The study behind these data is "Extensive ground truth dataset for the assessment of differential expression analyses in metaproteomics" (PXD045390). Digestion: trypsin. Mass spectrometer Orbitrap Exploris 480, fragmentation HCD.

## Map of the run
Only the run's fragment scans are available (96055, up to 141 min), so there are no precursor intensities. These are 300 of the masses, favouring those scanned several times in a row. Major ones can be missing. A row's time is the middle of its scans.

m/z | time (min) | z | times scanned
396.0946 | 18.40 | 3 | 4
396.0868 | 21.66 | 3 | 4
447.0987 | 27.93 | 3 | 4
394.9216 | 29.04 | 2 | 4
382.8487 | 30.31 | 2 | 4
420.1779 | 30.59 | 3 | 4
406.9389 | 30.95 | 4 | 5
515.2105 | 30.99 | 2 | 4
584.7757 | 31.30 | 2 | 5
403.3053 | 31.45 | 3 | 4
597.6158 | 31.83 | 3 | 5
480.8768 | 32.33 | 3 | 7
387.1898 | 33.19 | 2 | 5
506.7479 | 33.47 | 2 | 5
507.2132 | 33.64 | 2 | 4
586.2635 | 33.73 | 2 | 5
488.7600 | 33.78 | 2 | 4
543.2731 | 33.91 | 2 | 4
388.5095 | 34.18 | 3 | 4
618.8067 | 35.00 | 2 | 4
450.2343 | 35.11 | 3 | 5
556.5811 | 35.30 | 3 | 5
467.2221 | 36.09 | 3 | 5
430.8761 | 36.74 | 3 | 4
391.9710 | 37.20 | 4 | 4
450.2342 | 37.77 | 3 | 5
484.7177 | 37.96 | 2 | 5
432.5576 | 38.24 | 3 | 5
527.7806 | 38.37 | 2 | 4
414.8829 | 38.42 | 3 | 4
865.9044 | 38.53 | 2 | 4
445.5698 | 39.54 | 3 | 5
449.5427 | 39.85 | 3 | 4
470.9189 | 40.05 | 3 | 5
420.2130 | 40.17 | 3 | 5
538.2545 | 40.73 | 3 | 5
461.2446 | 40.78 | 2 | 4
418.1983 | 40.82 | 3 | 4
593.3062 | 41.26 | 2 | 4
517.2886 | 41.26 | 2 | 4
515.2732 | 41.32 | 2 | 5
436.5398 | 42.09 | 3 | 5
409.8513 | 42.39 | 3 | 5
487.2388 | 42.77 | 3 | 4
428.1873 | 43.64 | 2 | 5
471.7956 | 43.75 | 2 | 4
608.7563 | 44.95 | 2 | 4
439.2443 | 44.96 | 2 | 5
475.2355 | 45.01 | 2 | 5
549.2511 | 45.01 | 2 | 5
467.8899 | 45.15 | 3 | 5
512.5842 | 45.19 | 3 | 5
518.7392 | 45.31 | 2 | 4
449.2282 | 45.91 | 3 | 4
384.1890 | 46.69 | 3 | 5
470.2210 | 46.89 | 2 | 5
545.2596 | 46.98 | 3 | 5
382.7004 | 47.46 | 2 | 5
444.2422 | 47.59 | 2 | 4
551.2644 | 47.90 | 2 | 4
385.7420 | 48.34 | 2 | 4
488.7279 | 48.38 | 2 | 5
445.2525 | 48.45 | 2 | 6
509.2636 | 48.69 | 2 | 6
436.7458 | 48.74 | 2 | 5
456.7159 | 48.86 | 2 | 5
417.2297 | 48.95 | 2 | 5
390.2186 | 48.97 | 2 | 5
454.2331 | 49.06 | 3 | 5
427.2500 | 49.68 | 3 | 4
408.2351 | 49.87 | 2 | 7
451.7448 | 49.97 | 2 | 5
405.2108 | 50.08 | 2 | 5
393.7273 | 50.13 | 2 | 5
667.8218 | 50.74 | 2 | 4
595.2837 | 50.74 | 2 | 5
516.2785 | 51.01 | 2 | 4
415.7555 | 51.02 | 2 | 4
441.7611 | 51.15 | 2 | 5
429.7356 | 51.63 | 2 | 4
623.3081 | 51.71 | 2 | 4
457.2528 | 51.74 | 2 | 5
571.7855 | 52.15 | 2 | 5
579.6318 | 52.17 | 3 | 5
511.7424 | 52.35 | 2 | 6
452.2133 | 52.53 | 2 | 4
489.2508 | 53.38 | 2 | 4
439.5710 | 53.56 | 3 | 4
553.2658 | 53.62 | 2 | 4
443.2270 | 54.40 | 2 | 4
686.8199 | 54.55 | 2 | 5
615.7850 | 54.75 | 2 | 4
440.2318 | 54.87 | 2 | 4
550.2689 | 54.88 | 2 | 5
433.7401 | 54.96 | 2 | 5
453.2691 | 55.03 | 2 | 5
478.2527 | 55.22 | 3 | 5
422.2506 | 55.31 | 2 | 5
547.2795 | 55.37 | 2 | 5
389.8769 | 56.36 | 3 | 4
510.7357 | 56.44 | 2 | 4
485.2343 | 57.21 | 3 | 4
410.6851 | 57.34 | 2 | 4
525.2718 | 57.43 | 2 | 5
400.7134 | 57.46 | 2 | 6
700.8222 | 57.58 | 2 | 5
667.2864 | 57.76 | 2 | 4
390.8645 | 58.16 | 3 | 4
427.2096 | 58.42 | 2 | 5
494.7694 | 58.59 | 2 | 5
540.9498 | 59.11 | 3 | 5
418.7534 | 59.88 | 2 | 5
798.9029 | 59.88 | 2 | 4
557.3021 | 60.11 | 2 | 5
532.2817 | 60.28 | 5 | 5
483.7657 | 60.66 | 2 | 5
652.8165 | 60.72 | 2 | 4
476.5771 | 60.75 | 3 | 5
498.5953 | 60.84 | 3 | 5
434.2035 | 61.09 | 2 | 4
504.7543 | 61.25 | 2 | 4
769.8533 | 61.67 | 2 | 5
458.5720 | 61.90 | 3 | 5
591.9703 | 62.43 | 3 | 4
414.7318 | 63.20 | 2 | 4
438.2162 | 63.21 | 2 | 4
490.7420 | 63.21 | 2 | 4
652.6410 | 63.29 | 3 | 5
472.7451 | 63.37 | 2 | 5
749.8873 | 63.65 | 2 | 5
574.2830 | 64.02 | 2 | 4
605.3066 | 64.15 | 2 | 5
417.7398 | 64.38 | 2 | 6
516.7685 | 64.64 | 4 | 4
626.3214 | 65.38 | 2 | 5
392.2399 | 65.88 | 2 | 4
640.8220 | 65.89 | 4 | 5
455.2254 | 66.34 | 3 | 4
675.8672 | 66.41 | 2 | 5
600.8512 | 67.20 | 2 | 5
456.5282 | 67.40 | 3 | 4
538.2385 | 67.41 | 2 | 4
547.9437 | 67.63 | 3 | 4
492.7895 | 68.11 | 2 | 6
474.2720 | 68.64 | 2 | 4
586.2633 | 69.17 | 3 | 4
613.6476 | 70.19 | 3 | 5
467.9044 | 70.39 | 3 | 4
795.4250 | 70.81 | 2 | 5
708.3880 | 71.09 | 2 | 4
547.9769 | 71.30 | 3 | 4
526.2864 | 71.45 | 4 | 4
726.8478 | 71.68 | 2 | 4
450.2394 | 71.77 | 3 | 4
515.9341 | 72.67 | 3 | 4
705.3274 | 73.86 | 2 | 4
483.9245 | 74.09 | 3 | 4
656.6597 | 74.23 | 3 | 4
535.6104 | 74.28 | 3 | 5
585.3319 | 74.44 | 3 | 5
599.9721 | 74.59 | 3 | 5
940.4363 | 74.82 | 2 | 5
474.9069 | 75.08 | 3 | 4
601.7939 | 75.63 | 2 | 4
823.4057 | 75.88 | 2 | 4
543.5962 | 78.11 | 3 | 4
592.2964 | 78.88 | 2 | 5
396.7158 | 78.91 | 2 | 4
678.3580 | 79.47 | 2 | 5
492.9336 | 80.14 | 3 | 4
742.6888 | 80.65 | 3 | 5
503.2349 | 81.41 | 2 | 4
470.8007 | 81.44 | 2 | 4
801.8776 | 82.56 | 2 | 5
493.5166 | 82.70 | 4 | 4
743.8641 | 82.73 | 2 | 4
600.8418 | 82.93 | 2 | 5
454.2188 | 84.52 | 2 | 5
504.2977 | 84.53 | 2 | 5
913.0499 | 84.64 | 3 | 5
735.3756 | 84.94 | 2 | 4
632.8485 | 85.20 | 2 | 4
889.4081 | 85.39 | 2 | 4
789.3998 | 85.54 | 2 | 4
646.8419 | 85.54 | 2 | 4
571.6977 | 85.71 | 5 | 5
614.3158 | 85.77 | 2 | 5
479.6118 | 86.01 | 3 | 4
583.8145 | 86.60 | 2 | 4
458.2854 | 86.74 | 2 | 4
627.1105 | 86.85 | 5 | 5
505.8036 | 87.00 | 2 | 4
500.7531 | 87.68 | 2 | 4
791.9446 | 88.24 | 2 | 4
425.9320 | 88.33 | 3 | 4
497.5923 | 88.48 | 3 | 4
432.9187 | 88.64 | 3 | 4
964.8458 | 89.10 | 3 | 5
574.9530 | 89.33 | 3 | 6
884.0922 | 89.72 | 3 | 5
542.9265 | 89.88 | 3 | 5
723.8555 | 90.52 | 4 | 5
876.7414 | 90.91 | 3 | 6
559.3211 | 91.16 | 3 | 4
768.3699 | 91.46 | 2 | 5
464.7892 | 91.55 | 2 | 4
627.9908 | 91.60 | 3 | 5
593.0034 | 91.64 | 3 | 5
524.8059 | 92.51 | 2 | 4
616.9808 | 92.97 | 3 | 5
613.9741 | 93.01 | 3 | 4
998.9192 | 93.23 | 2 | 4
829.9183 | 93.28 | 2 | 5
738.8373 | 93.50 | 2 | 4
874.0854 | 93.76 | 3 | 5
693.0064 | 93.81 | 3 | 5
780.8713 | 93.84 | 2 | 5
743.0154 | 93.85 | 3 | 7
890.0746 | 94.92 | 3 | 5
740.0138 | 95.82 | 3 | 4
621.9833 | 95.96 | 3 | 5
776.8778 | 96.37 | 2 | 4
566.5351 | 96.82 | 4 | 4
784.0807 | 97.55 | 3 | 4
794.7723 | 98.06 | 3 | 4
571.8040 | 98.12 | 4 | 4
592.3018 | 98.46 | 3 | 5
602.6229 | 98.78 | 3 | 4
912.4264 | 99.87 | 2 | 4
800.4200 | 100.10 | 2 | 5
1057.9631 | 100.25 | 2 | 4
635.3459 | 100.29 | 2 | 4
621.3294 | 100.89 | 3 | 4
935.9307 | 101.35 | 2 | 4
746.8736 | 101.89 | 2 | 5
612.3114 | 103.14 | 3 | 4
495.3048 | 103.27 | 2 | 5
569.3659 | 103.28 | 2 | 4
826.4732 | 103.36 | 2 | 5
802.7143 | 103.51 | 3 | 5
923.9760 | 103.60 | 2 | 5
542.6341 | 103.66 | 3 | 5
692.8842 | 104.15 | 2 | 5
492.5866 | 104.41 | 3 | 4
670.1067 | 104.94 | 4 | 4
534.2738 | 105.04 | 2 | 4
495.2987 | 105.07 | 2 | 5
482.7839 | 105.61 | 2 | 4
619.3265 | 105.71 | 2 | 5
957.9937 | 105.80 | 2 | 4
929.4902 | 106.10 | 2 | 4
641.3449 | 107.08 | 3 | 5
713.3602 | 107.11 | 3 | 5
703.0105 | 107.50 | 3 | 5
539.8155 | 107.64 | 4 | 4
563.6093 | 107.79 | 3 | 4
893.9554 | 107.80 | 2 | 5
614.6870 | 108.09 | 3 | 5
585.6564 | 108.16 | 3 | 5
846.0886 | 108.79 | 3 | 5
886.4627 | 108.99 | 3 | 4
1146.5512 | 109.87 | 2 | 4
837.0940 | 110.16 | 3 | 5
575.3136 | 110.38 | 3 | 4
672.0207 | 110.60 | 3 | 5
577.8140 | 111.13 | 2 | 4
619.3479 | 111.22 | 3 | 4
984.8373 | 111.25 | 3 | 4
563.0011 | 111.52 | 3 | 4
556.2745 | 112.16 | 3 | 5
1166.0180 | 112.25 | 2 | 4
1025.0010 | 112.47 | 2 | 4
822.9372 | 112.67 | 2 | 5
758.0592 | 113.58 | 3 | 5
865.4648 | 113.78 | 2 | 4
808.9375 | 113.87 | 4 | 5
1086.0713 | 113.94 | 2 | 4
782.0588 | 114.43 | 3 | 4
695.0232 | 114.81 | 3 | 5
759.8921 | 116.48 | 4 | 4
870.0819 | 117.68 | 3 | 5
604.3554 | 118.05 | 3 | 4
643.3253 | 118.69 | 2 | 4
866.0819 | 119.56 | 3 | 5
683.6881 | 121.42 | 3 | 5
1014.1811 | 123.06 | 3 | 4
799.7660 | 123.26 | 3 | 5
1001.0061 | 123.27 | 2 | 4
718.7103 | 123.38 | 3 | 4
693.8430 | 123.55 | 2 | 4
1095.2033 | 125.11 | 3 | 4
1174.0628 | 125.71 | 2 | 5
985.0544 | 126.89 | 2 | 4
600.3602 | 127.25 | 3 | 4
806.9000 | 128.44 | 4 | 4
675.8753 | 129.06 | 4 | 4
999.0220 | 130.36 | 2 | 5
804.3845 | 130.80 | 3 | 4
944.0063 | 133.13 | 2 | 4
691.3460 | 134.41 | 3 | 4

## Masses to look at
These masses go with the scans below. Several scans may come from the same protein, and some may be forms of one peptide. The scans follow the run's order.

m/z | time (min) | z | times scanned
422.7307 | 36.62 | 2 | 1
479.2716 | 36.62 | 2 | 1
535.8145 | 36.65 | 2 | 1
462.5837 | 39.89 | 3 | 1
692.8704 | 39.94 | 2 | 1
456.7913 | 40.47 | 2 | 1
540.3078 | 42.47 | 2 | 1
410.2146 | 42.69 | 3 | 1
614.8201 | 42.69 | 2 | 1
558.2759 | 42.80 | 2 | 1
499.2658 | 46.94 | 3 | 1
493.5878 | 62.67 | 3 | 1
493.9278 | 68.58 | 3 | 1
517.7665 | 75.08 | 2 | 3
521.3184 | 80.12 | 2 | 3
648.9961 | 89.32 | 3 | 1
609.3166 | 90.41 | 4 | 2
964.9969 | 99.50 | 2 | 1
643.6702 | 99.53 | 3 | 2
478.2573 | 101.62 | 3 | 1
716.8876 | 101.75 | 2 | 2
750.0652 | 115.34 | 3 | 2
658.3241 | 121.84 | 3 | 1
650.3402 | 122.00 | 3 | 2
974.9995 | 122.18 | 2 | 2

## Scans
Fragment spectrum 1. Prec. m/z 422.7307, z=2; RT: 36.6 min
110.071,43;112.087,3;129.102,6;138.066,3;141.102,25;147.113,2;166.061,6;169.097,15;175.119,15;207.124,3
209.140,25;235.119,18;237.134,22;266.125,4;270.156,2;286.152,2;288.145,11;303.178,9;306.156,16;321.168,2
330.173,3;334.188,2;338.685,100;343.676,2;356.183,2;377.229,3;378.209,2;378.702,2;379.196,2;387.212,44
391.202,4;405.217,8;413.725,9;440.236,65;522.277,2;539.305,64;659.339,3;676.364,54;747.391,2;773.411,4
Ion assignments:
y1 +R 175.119
y2 +Q 303.178
y3 +H 440.236
y4 +V 539.305
y4^2 270.156
y5 +H 676.364
y5^2 338.685
y6 +P 773.411
y6^2 387.212
b2 +AP 169.097
b3 +H 306.156
y2-17 286.152
y4-17 522.277
y5-17 659.339
y5-17^2 330.173
y6-17^2 378.702
b3-18 288.145
a2 141.102
precursor-18^2 413.725
internal-PH-28 207.124
internal-HV-28 209.140
internal-PH 235.119
internal-HV 237.134
internal-HQ 266.125
internal-PHV 334.188
imm H 110.071
imm R-17 112.087
Top candidate: APHVHQR
How sure: 99%
Other candidates: none found
Source protein: Aldo-keto reductase (RL1694, Q1MIM1, Rhizobium johnstonii)

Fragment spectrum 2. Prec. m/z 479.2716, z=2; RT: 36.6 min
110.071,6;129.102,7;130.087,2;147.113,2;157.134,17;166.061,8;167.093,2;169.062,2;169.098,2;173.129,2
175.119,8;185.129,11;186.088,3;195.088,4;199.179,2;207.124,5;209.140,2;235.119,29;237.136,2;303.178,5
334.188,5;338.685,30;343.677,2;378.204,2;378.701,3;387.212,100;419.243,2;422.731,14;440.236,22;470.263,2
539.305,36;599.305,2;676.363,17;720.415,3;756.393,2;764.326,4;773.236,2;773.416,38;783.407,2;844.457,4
Compared with scan 1, the neutral mass is about 113.08 Da heavier. The peaks in common include that scan's y1, y2, y3, y4, y5, y5^2, y6 and y6^2. Moved by the same mass: that scan's b3 to 419.243 (b4 here).
Ion assignments:
y1 +R 175.119
y2 +Q 303.178
y3 +H 440.236
y4 +V 539.305
y5 +H 676.363
y5^2 338.685
y6 +P 773.416
y6^2 387.212
y7 +A 844.457
y7^2 422.731
b2 +IA 185.129
b4 +PH 419.243
y6-17 756.393
y6-17^2 378.701
a2 157.134
precursor-18^2 470.263
internal-AP 169.098
internal-PH-28 207.124
internal-HV-28 209.140
internal-PH 235.119
internal-HV 237.136
internal-PHV 334.188
internal-PHVHQ 599.305
imm H 110.071
Top candidate: IAPHVHQR
How sure: 99%
Other candidates: none found
Source protein: Aldo-keto reductase (RL1694, Q1MIM1, Rhizobium johnstonii)

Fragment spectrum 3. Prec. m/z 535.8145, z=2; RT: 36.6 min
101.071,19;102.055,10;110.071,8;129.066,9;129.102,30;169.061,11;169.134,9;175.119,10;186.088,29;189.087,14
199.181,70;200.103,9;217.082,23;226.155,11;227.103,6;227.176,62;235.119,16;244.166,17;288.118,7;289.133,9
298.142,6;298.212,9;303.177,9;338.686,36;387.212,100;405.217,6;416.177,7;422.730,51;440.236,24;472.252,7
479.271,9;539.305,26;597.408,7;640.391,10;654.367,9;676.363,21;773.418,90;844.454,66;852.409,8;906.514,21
Relative to scan 2, this peptide measures about 113.09 Da heavier. Recurring here: that scan's y3, y4, y5, y5^2, y6, y6^2, y7 and y7^2. Shifted by that mass: scan 2's b2 to 298.212 (b3 here).
Ion assignments:
y1 +R 175.119
y2 +Q 303.177
y3 +H 440.236
y4 +V 539.305
y5 +H 676.363
y5^2 338.686
y6 +P 773.418
y6^2 387.212
y7 +A 844.454
y7^2 422.730
y8^2 +I 479.271
b2 +LI 227.176
b3 +A 298.212
a2 199.181
internal-PH 235.119
imm Q 101.071
imm H 110.071
Top candidate: LIAPHVHQR
How sure: 99%
Other candidates: none found
Source protein: Aldo-keto reductase (RL1694, Q1MIM1, Rhizobium johnstonii)

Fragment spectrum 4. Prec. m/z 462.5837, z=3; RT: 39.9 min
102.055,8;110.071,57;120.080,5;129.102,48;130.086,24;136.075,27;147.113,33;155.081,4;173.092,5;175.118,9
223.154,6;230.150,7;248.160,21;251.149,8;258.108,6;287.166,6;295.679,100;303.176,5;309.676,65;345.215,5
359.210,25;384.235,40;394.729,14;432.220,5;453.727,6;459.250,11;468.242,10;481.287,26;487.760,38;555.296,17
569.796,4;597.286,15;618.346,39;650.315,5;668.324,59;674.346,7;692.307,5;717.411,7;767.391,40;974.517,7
Ion assignments:
y1 +K 147.113
y2 +T 248.160
y4 +GY 468.242
y5 +E 597.286
y6 +A 668.324
y7 +V 767.391
b3 +RLN 384.235
b4 +P 481.287
b5 +H 618.346
b5^2 309.676
b6 +V 717.411
b6^2 359.210
b7^2 +A 394.729
b8^2 +E 459.250
b9 +G 974.517
b9^2 487.760
y1-18 129.102
y1-17 130.086
y2-18 230.150
y6-18 650.315
internal-AEG 258.108
imm E 102.055
imm H 110.071
imm Y 136.075
Top candidate: RLNPHVAEGYTK with an M+1 precursor
How sure: 99%
Other candidates: none found
Source protein: Aldo-keto reductase (RL1694, Q1MIM1, Rhizobium johnstonii)

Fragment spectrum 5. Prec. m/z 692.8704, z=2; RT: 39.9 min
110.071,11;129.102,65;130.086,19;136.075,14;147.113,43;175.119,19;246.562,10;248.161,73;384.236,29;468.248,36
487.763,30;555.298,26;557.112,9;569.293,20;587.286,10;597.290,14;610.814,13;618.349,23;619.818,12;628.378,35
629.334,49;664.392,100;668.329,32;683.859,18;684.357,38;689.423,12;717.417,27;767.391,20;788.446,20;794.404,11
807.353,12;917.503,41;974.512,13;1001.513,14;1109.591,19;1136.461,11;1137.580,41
Ion assignments:
y1 +K 147.113
y2 +T 248.161
y4 +GY 468.248
y5 +E 597.290
y6 +A 668.329
y7 +V 767.391
y9 +PH 1001.513
b3 +RLN 384.236
b5 +PH 618.349
b6 +V 717.417
b7 +A 788.446
b8 +E 917.503
b9 +G 974.512
b9^2 487.763
b10 +Y 1137.580
b10^2 569.293
b11^2 +T 619.818
y1-18 129.102
y1-17 130.086
b11-18^2 610.814
a6 689.423
a10 1109.591
precursor-18^2 683.859
precursor-17^2 684.357
imm H 110.071
imm Y 136.075
Top candidate: RLNPHVAEGYTK
How sure: 99%
Other candidates: none found
Source protein: Aldo-keto reductase (RL1694, Q1MIM1, Rhizobium johnstonii)

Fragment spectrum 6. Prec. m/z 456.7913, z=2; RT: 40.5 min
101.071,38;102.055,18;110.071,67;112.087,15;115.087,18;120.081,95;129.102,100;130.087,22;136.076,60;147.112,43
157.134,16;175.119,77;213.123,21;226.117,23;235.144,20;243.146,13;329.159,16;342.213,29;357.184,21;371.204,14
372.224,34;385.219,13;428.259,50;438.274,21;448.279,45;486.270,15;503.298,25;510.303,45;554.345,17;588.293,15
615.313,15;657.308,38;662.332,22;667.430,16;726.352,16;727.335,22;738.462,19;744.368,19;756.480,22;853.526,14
Ion assignments:
y1 +R 175.119
y7 756.480
b5 554.345
b6 +I 667.430
b7 +A 738.462
y3-17 342.213
precursor-17^2 448.279
imm R-17 112.087
Top candidate: RNVAIIAR
How sure: 60%
Other candidates: RAAIAAIAR [10%]
Source protein: Aldo-keto reductase (RL1694, Q1MIM1, Rhizobium johnstonii), if the peptide is right

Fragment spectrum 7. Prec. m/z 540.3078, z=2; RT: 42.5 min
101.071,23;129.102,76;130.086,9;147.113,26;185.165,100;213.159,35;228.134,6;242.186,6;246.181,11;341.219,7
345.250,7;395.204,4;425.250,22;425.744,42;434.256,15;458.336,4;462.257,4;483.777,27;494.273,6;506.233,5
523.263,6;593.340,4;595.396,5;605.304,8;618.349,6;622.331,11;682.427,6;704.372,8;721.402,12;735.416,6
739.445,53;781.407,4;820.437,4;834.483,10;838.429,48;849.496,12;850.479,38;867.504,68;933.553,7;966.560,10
Ion assignments:
y1 +K 147.113
y4 +SVE 462.257
y6 +GV 618.349
y7 +Y 781.407
y8 +G 838.429
b2 +IK 242.186
y1-18 129.102
y1-17 130.086
Top candidate: IKGYGVSVEK
How sure: 90%
Other candidates: none found
Source protein: Aldo-keto reductase (RL1694, Q1MIM1, Rhizobium johnstonii)
Further peaks fit a co-eluting peptide: LVQGSHIVVK/2 at m/z 540.33, with b2 213.159, y2 246.181, b3 341.219, y3 345.250, y4 458.336, y5 595.396, b6 622.331, y6 682.427, b7 735.416, y7 739.445, b8 834.483, y8 867.504, b9 933.553

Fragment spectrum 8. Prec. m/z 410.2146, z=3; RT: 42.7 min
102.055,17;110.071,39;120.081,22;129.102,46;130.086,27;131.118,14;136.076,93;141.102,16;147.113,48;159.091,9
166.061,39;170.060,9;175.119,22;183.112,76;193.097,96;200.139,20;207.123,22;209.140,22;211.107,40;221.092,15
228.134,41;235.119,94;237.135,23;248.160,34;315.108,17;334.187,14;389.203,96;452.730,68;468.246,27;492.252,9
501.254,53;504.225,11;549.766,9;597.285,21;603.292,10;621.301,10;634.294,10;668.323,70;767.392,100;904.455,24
Compared with scan 5, this peptide measures about 156.10 Da lighter. Recurring here: that scan's y1, y2, y4, y5, y6 and y7. Moved by the same mass: scan 5's b3 to 228.134 (b2 here).
Ion assignments:
y1 +K 147.113
y2 +T 248.160
y4 +GY 468.246
y5 +E 597.285
y6 +A 668.323
y7 +V 767.392
y8 +H 904.455
y8^2 452.730
y9^2 +P 501.254
b2 +LN 228.134
y1-18 129.102
y1-17 130.086
y9-18^2 492.252
y10-17^2 549.766
b2-17 211.107
a2 200.139
internal-GY-28 193.097
internal-PH-28 207.123
internal-HV-28 209.140
internal-GY 221.092
internal-PH 235.119
internal-HV 237.135
internal-PHV 334.187
imm E 102.055
imm H 110.071
imm Y 136.076
Top candidate: LNPHVAEGYTK
How sure: 99%
Other candidates: none found
Source protein: Aldo-keto reductase (RL1694, Q1MIM1, Rhizobium johnstonii)

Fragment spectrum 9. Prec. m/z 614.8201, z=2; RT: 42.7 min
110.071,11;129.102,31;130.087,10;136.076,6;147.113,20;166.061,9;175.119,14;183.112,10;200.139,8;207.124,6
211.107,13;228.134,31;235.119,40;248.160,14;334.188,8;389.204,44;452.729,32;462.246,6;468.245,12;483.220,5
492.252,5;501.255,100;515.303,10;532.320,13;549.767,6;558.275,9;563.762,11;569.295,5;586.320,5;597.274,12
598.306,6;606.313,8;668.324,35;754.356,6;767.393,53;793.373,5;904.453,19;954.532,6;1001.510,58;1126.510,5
Same neutral mass as scan 8, at another charge and at about the same time. Shared peaks include that scan's y1, y2, y4, y6, y7, y8, y8^2 and y9^2.
Ion assignments:
y1 +K 147.113
y2 +T 248.160
y4 +GY 468.245
y6 +AE 668.324
y7 +V 767.393
y8 +H 904.453
y8^2 452.729
y9 +P 1001.510
y9^2 501.255
y10^2 +N 558.275
b2 +LN 228.134
b4 +PH 462.246
y1-18 129.102
y1-17 130.087
y9-18^2 492.252
y10-17^2 549.767
b2-17 211.107
a2 200.139
internal-PH-28 207.124
internal-PH 235.119
internal-PHV 334.188
imm H 110.071
imm Y 136.076
Top candidate: LNPHVAEGYTK
How sure: 99%
Other candidates: none found
Source protein: Aldo-keto reductase (RL1694, Q1MIM1, Rhizobium johnstonii)

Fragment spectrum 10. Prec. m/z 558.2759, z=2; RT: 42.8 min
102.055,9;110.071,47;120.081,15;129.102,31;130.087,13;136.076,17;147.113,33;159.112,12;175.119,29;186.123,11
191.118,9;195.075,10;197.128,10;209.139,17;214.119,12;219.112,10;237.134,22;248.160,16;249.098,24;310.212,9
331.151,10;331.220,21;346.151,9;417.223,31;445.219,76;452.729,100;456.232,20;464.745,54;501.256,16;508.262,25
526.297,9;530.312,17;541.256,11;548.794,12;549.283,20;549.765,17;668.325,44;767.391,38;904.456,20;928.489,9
Relative to scan 8, the neutral mass is about 113.08 Da lighter. Recurring here: that scan's y1, y2, y6, y7, y8, y8^2 and y9^2.
Ion assignments:
y1 +K 147.113
y2 +T 248.160
y6 668.325
y7 +V 767.391
y8 +H 904.456
y8^2 452.729
y9^2 +P 501.256
y1-18 129.102
y1-17 130.087
b2-17 195.075
b3-18 331.151
precursor-17^2 549.765
internal-HV-28 209.139
internal-HV 237.134
imm E 102.055
imm H 110.071
imm Y 136.076
Top candidate: NPHVAEGYTK
How sure: 99%
Other candidates: none found
Source protein: Aldo-keto reductase (RL1694, Q1MIM1, Rhizobium johnstonii)

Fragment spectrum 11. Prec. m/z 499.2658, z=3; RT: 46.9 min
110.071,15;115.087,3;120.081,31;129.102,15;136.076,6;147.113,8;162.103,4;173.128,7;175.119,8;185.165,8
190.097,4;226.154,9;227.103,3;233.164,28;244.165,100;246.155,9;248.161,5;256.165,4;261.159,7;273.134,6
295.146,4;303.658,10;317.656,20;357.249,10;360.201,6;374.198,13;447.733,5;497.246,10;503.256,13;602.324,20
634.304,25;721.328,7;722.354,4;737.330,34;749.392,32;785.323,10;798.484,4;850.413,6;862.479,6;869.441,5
Ion assignments:
y1 +R 175.119
y2 +A 246.155
y4 +QE 503.256
y5 +V 602.324
y6 +F 749.392
y7 +L 862.479
b4 497.246
b5 +H 634.304
b5^2 317.656
b6^2 +L 374.198
b7^2 +F 447.733
imm H 110.071
imm F 120.081
Top candidate: QRPDHLFVQEAR
How sure: 99%
Other candidates: none found
Source protein: Aldo-keto reductase (RL1694, Q1MIM1, Rhizobium johnstonii)

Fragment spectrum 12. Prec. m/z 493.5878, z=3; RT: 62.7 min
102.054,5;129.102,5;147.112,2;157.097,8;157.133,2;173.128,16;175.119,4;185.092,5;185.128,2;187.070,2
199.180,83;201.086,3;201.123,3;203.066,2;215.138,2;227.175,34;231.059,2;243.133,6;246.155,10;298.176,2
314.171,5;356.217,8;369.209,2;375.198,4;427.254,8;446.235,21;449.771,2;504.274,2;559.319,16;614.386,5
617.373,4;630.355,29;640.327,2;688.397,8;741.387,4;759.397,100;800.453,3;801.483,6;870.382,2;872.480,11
Ion assignments:
y1 +R 175.119
y2 +A 246.155
y3 +E 375.198
imm E 102.054
Top candidate: [Gln->pyro-Glu]-QRPDHLFVQEAR
How sure: 90%
Other candidates: none found
Source protein: Aldo-keto reductase (RL1694, Q1MIM1, Rhizobium johnstonii)
Further peaks fit a co-eluting peptide: IIEAIAEAR/2 at m/z 493.29, with b2 227.175, b3 356.217, b4 427.254, y4 446.235, y5 559.319, y6 630.355, y7 759.397, y8 872.480

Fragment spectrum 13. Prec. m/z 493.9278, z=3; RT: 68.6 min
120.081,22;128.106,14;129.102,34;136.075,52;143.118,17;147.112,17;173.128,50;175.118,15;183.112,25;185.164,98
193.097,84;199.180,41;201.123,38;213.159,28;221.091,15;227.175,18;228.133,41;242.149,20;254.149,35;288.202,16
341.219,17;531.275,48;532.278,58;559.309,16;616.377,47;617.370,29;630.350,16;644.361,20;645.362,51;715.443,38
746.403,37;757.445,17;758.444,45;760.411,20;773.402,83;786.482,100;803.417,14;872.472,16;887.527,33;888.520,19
Ion assignments:
y1 +K 147.112
y12^2 630.350
b2 +GY 221.091
y1-18 129.102
a2 193.097
imm Y 136.075
Top candidate: GYGVSVEKVEDGLK
How sure: 60%
Other candidates: none found
Source protein: Aldo-keto reductase (RL1694, Q1MIM1, Rhizobium johnstonii), if the peptide is right
Further peaks fit a co-eluting peptide: GGIIIPDTAK/2 at m/z 492.79, with b3 228.133, b4 341.219, y5 531.275, y6 644.361, y7 757.445

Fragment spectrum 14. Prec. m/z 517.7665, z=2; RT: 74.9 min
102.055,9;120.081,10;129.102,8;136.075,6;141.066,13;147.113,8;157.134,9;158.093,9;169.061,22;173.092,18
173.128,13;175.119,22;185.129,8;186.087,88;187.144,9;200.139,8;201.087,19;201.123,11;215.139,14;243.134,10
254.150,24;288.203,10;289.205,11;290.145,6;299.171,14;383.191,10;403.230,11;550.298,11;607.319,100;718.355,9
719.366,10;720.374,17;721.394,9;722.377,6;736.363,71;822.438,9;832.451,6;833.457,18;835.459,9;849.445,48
Ion assignments:
y1 +R 175.119
y2 +D 290.145
y3 +I 403.230
y4 +F 550.298
y5 +G 607.319
y6 +E 736.363
y7 +L 849.445
b2 +AN 186.087
b3 +L 299.171
y6-18 718.355
b2-17 169.061
a2 158.093
internal-LE-28 215.139
internal-LE 243.134
imm E 102.055
imm F 120.081
Top candidate: ANLEGFIDR
How sure: 65%
Other candidates: ANLEGFLDR [30%]
Source protein: Aldo-keto reductase (RL1694, Q1MIM1, Rhizobium johnstonii)

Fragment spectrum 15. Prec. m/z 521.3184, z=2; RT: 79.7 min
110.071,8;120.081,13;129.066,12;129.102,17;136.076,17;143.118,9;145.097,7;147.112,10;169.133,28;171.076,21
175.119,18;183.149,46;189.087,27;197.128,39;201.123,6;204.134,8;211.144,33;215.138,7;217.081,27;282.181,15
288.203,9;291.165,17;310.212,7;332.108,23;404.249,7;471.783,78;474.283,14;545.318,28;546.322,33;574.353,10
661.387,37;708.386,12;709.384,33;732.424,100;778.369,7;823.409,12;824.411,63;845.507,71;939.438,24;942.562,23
Ion assignments:
y1 +K 147.112
y2 +G 204.134
y3 +S 291.165
y4 +L 404.249
y6 +GL 574.353
y7 +S 661.387
y8 +A 732.424
y9 +L 845.507
y10 +P 942.562
y10^2 471.783
b2 +VP 197.128
b3 +L 310.212
y1-18 129.102
a2 169.133
internal-PL-28 183.149
internal-LS 201.123
internal-PL 211.144
internal-PLA 282.181
Top candidate: VPLASGLLSGK
How sure: 99%
Other candidates: none found
Source protein: Aldo-keto reductase (RL1694, Q1MIM1, Rhizobium johnstonii)
Further peaks fit a co-eluting peptide: TDDYAWLR/2 at m/z 520.24, with y1 175.119, b2 217.081, y2 288.203, b3 332.108, y3 474.283, y4 545.318, y5 708.386, y6 823.409

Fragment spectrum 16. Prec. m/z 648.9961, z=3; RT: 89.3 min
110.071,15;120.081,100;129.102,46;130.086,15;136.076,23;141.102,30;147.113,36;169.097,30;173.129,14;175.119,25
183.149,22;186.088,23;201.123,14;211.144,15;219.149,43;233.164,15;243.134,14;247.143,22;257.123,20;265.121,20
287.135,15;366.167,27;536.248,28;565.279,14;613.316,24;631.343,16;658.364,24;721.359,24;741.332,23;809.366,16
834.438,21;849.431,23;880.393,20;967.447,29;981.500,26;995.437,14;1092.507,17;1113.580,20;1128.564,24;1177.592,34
Ion assignments:
y1 +R 175.119
y5 565.279
y9 967.447
y11 +PL 1177.592
b2 +AN 186.088
b3 +A 257.123
Top candidate: ANAAAANLAPLSTDVM[Oxidation]AATR
How sure: 90%
Other candidates: none found
Source protein: Aldo-keto reductase (RL1694, Q1MIM1, Rhizobium johnstonii)
Further peaks fit a co-eluting peptide: GDGQHFVPLDAC[Carbamidomethyl]IETMR/3 at m/z 649.30, with y4 536.248, b7 741.332, y6 809.366, y8 995.437

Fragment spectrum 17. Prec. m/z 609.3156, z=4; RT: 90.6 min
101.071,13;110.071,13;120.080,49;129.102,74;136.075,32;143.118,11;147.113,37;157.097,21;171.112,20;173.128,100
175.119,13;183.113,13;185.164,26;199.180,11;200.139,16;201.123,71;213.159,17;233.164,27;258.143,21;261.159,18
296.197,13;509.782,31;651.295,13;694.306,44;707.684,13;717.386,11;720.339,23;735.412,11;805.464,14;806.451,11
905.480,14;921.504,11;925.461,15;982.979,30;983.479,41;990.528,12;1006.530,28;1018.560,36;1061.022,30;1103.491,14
Ion assignments: no ion series assigned
Top candidate: unassigned

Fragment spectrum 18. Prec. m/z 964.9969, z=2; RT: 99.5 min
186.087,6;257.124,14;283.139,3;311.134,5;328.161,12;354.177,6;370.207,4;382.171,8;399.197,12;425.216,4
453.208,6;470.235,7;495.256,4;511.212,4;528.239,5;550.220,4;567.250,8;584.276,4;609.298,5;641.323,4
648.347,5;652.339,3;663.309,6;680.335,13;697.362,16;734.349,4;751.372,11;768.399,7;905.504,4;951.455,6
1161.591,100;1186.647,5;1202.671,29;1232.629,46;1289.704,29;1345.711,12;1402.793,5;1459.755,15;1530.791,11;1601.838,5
Compared with scan 16, this peptide measures about 15.99 Da lighter. Shared peaks include that scan's b2 and b3. Shifted by that mass: scan 16's y9 to 951.455, y11 to 1161.591.
Ion assignments:
y6 648.347
y9 +STD 951.455
y11 +PL 1161.591
y12 +A 1232.629
y13 +L 1345.711
y14 +N 1459.755
y15 +A 1530.791
y16 +A 1601.838
b2 +AN 186.087
b3 +A 257.124
b4 +A 328.161
b5 +A 399.197
b6 +A 470.235
b7 +N 584.276
b8 +L 697.362
b9 +A 768.399
b4-17 311.134
b5-17 382.171
b6-17 453.208
b7-17 567.250
b8-17 680.335
b9-17 751.372
internal-AANL 370.207
Top candidate: ANAAAANLAPLSTDVMAATR
How sure: 98%
Other candidates: none found
Source protein: Aldo-keto reductase (RL1694, Q1MIM1, Rhizobium johnstonii)
Further peaks fit a co-eluting peptide: IENGNISPSLTTLQSLSR/2 at m/z 965.51, with b5 528.239, b6 641.323, y8 905.504, y11 1202.671, y12 1289.704, y13 1402.793

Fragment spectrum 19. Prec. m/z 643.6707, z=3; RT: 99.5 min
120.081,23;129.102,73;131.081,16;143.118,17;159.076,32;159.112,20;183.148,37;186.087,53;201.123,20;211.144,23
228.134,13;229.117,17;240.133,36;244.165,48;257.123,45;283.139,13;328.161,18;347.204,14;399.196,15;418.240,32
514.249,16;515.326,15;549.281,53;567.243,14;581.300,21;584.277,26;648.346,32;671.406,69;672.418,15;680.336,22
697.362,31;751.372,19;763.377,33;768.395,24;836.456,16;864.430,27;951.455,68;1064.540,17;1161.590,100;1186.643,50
The same neutral mass as scan 18, in a different charge state and at about the same time. Shared peaks include scan 18's b4, b5, b7, b8, b9, y6, y9 and y11.
Ion assignments:
y3 +ATR 347.204
y4 +A 418.240
y5 +M 549.281
y6 +V 648.346
y7 +D 763.377
y8 +T 864.430
y9 +S 951.455
y10 +L 1064.540
y11 +P 1161.590
y11^2 581.300
b2 +AN 186.087
b3 +A 257.123
b4 +A 328.161
b5 +A 399.196
b7 +AN 584.277
b8 +L 697.362
b9 +A 768.395
b8-17 680.336
b9-17 751.372
internal-PL-28 183.148
internal-LS 201.123
internal-PL 211.144
internal-NL 228.134
internal-PLSTD 514.249
Top candidate: ANAAAANLAPLSTDVMAATR
How sure: 90%
Other candidates: none found
Source protein: Aldo-keto reductase (RL1694, Q1MIM1, Rhizobium johnstonii)

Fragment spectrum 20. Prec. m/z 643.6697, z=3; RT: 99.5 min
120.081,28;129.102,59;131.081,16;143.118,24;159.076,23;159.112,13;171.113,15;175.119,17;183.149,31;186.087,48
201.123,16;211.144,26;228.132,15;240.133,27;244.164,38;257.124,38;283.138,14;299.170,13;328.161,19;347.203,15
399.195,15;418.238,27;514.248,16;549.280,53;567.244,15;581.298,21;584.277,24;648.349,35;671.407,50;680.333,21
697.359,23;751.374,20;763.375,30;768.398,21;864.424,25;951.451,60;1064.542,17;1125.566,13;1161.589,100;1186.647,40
Same precursor as scan 19 and at about the same time. Shared peaks include that scan's y5, y6, y7, y8, y9, y10, y11 and y11^2.
Ion assignments:
y1 +R 175.119
y3 +AT 347.203
y4 +A 418.238
y5 +M 549.280
y6 +V 648.349
y7 +D 763.375
y8 +T 864.424
y9 +S 951.451
y10 +L 1064.542
y11 +P 1161.589
y11^2 581.298
b2 +AN 186.087
b3 +A 257.124
b4 +A 328.161
b5 +A 399.195
b7 +AN 584.277
b8 +L 697.359
b9 +A 768.398
b8-17 680.333
b9-17 751.374
internal-PL-28 183.149
internal-LS 201.123
internal-PL 211.144
internal-NL 228.132
internal-ANL 299.170
internal-PLSTD 514.248
Top candidate: ANAAAANLAPLSTDVMAATR
How sure: 99%
Other candidates: none found
Source protein: Aldo-keto reductase (RL1694, Q1MIM1, Rhizobium johnstonii)

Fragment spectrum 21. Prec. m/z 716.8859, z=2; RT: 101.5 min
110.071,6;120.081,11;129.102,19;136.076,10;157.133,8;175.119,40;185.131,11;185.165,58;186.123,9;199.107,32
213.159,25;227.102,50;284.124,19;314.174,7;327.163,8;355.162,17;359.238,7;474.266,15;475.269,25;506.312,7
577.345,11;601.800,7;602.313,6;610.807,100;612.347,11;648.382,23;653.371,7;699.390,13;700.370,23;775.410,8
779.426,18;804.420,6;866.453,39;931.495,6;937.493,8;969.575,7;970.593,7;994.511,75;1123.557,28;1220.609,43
Ion assignments:
y1 +R 175.119
y3 +AL 359.238
y4 +F 506.312
y5 +A 577.345
y6 +A 648.382
y7 +M 779.426
y8 +S 866.453
y9 +A 937.493
y10 +G 994.511
y11 +E 1123.557
y12 +P 1220.609
y12^2 610.807
b2 +LV 213.159
y12-18^2 601.800
a2 185.165
internal-PE-28 199.107
internal-PE 227.102
internal-PEG 284.124
internal-PEGA 355.162
imm F 120.081
Top candidate: LVPEGASMAAFALR
How sure: 98%
Other candidates: none found
Source protein: Aldo-keto reductase (RL1694, Q1MIM1, Rhizobium johnstonii)

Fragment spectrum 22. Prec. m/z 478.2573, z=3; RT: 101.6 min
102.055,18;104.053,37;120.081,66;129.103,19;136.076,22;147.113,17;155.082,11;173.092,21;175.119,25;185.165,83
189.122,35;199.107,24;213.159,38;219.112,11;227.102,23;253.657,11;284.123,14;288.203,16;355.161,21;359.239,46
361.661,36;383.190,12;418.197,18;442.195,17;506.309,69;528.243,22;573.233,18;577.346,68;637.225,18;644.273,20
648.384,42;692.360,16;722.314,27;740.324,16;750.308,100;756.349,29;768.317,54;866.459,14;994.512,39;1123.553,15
Ion assignments:
y1 +R 175.119
y2 +L 288.203
y3 +A 359.239
y4 +F 506.309
y4^2 253.657
y5 +A 577.346
y6 +A 648.384
y8 +AM[Oxidation] 866.459
y10 +GA 994.512
y11 +E 1123.553
b2 +LV 213.159
a2 185.165
internal-PE-28 199.107
internal-AF 219.112
internal-PE 227.102
internal-PEG 284.123
internal-PEGA 355.161
internal-VPEG 383.190
internal-PEGAAM[Oxidation] 573.233
imm E 102.055
imm M 104.053
imm F 120.081
Top candidate: LVPEGAAM[Oxidation]AAFALR
How sure: 80%
Other candidates: LVPEGASMAAFALR [10%]

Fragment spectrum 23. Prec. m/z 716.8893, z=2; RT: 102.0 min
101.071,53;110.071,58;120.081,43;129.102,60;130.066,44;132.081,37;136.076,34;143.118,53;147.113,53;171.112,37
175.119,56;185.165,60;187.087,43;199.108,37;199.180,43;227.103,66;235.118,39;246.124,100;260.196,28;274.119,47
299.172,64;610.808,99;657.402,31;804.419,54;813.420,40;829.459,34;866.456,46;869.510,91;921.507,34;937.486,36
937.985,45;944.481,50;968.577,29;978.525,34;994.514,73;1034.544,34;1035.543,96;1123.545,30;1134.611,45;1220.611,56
Ion assignments:
y1 +R 175.119
y8 866.456
y9 +A 937.486
y10 +G 994.514
y11 +E 1123.545
y12 +P 1220.611
y12^2 610.808
a2 185.165
imm F 120.081
Top candidate: LVPEGAAM[Oxidation]AAFALR
How sure: 85%
Other candidates: LVPEGASMAAFALR [5%]

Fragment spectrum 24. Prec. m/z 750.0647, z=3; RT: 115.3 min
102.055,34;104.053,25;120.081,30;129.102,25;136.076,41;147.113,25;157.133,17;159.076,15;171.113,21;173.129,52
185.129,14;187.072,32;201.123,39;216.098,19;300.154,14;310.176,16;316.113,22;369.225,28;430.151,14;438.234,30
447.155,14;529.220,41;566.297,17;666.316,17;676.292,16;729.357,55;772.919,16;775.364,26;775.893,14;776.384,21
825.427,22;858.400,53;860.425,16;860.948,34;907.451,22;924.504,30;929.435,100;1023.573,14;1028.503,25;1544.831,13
Ion assignments:
y3 +PPR 369.225
y5 +HC[Carbamidomethyl] 666.316
y7 +QL 907.451
b2 +SL 201.123
a2 173.129
Top candidate: SLTNLAVDSLDLVQLHC[Carbamidomethyl]PPR
How sure: 60%
Other candidates: none found
Source protein: Aldo-keto reductase (RL1694, Q1MIM1, Rhizobium johnstonii), if the peptide is right

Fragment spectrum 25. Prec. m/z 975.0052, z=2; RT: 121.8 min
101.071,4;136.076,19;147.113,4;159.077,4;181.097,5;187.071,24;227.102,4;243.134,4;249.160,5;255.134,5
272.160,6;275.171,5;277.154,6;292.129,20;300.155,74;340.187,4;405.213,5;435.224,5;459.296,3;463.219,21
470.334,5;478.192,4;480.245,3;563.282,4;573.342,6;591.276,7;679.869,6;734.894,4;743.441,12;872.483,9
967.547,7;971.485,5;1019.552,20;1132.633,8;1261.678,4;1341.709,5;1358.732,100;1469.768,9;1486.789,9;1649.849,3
Ion assignments:
y1 +K 147.113
y2 +Q 275.171
y4 +AL 459.296
y7 +GLN 743.441
y8 +E 872.483
y9 +F 1019.552
y10 +I 1132.633
y11 +E 1261.678
y12 +P 1358.732
y12^2 679.869
y13 +Q 1486.789
y14 +Y 1649.849
b2 +DA 187.071
b3 +L 300.155
b4 +Y 463.219
b5 +Q 591.276
y12-17 1341.709
y13-17 1469.768
y13-18^2 734.894
a2 159.077
a3 272.160
a4 435.224
a5 563.282
internal-PE 227.102
internal-EI 243.134
internal-LY-28 249.160
internal-LY 277.154
internal-YQ 292.129
internal-PEI 340.187
internal-LYQ 405.213
imm Q 101.071
imm Y 136.076
Top candidate: DALYQPEIFEGLNALQK
How sure: 99%
Other candidates: none found
Source protein: Aldo-keto reductase (RL1694, Q1MIM1, Rhizobium johnstonii)

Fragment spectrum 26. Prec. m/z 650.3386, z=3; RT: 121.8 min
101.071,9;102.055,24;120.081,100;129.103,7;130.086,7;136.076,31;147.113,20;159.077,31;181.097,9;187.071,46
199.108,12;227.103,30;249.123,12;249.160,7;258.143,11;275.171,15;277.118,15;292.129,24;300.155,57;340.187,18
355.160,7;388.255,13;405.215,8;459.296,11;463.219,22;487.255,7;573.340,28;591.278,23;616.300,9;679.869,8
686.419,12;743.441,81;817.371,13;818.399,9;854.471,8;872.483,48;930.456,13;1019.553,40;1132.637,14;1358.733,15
Same neutral mass as scan 25, in a different charge state and at about the same time. Recurring here: that scan's y2, y4, y7, y8, y9, y10, y12 and y12^2.
Ion assignments:
y1 +K 147.113
y2 +Q 275.171
y3 +L 388.255
y4 +A 459.296
y5 +N 573.340
y6 +L 686.419
y7 +G 743.441
y8 +E 872.483
y9 +F 1019.553
y10 +I 1132.637
y12 +PE 1358.733
y12^2 679.869
b2 +DA 187.071
b3 +L 300.155
b4 +Y 463.219
b5 +Q 591.278
b7 +PE 817.371
b8 +I 930.456
y1-18 129.103
y1-17 130.086
y2-17 258.143
y8-18 854.471
a2 159.077
internal-PE-28 199.108
internal-PE 227.103
internal-FE-28 249.123
internal-FE 277.118
internal-YQ 292.129
internal-PEI 340.187
internal-QPE 355.160
internal-LYQ 405.215
internal-PEIF 487.255
internal-PEIFE 616.300
imm Q 101.071
imm E 102.055
imm F 120.081
imm Y 136.076
Top candidate: DALYQPEIFEGLNALQK
How sure: 99%
Other candidates: none found
Source protein: Aldo-keto reductase (RL1694, Q1MIM1, Rhizobium johnstonii)

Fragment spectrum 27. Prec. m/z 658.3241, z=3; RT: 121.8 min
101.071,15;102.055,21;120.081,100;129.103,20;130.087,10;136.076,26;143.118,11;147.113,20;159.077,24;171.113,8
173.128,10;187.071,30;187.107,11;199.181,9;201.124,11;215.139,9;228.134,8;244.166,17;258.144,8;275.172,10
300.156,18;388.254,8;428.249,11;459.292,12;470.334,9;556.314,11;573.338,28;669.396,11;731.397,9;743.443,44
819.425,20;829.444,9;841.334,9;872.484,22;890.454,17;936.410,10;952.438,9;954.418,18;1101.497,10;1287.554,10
Relative to scan 25, this peptide measures about 23.95 Da heavier. Shared peaks include that scan's b2, b3, y1, y2, y4, y7 and y8.
Ion assignments:
y1 +K 147.113
y2 +Q 275.172
y3 +L 388.254
y4 +A 459.292
y5 +N 573.338
y7 +GL 743.443
y8 +E 872.484
b2 +DA 187.071
b3 +L 300.156
b7 841.334
b8 +I 954.418
b9 +F 1101.497
b11 +EG 1287.554
y1-18 129.103
y1-17 130.087
y2-17 258.144
y5-17 556.314
y6-17 669.396
b8-18 936.410
a2 159.077
internal-GL-28 143.118
internal-GL 171.113
internal-LN 228.134
imm Q 101.071
imm E 102.055
imm F 120.081
imm Y 136.076
Top candidate: DALYQPEIFEGLNALQK with an aluminium ion in place of three protons (+23.958 Da); the site is not settled
How sure: 90%
Other candidates: none found
Source protein: Aldo-keto reductase (RL1694, Q1MIM1, Rhizobium johnstonii)

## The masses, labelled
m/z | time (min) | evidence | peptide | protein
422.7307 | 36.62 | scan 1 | APHVHQR | Aldo-keto reductase (Q1MIM1)
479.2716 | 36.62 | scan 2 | IAPHVHQR | Aldo-keto reductase (Q1MIM1)
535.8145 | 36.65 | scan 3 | LIAPHVHQR | Aldo-keto reductase (Q1MIM1)
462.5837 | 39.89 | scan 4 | RLNPHVAEGYTK with an M+1 precursor | Aldo-keto reductase (Q1MIM1)
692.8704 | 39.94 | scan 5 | RLNPHVAEGYTK | Aldo-keto reductase (Q1MIM1)
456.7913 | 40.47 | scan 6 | RNVAIIAR (uncertain) | Aldo-keto reductase (Q1MIM1), if the peptide is right
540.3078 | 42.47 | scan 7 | IKGYGVSVEK | Aldo-keto reductase (Q1MIM1)
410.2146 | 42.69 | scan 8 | LNPHVAEGYTK | Aldo-keto reductase (Q1MIM1)
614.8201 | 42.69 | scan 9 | LNPHVAEGYTK | Aldo-keto reductase (Q1MIM1)
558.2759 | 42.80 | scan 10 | NPHVAEGYTK | Aldo-keto reductase (Q1MIM1)
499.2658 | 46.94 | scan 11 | QRPDHLFVQEAR | Aldo-keto reductase (Q1MIM1)
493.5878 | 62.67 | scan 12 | [Gln->pyro-Glu]-QRPDHLFVQEAR | Aldo-keto reductase (Q1MIM1)
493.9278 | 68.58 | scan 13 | GYGVSVEKVEDGLK (uncertain) | Aldo-keto reductase (Q1MIM1), if the peptide is right
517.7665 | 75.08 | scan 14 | ANLEGFIDR (I or L uncertain) | Aldo-keto reductase (Q1MIM1)
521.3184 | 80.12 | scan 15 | VPLASGLLSGK | Aldo-keto reductase (Q1MIM1)
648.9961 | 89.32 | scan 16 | ANAAAANLAPLSTDVM[Oxidation]AATR | Aldo-keto reductase (Q1MIM1)
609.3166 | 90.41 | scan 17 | unassigned | -
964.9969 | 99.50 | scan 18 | ANAAAANLAPLSTDVMAATR | Aldo-keto reductase (Q1MIM1)
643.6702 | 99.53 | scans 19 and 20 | ANAAAANLAPLSTDVMAATR | Aldo-keto reductase (Q1MIM1)
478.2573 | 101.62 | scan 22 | LVPEGAAM[Oxidation]AAFALR (uncertain) | -
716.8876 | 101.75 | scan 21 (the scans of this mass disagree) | LVPEGASMAAFALR | Aldo-keto reductase (Q1MIM1)
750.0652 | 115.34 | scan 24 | SLTNLAVDSLDLVQLHC[Carbamidomethyl]PPR (uncertain) | Aldo-keto reductase (Q1MIM1), if the peptide is right
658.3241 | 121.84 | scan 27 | DALYQPEIFEGLNALQK and an aluminium ion in place of three protons (+23.958 Da), position not fixed by the fragments | Aldo-keto reductase (Q1MIM1)
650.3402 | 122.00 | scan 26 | DALYQPEIFEGLNALQK | Aldo-keto reductase (Q1MIM1)
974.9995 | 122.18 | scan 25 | DALYQPEIFEGLNALQK | Aldo-keto reductase (Q1MIM1)

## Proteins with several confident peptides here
- Scans 1, 2, 3, 4, 5, 7, 8, 9, 10, 11, 12, 14, 15, 16, 18, 19, 20, 21, 25, 26 and 27: 13 peptides of Aldo-keto reductase (RL1694, Q1MIM1, Rhizobium johnstonii). These scans cover residues 86-106, 127-143, 147-156, 181-192, 202-212, 258-271, 294-313 and 319-327 of its 328 residues. Scans 6, 13 and 24 may belong here too.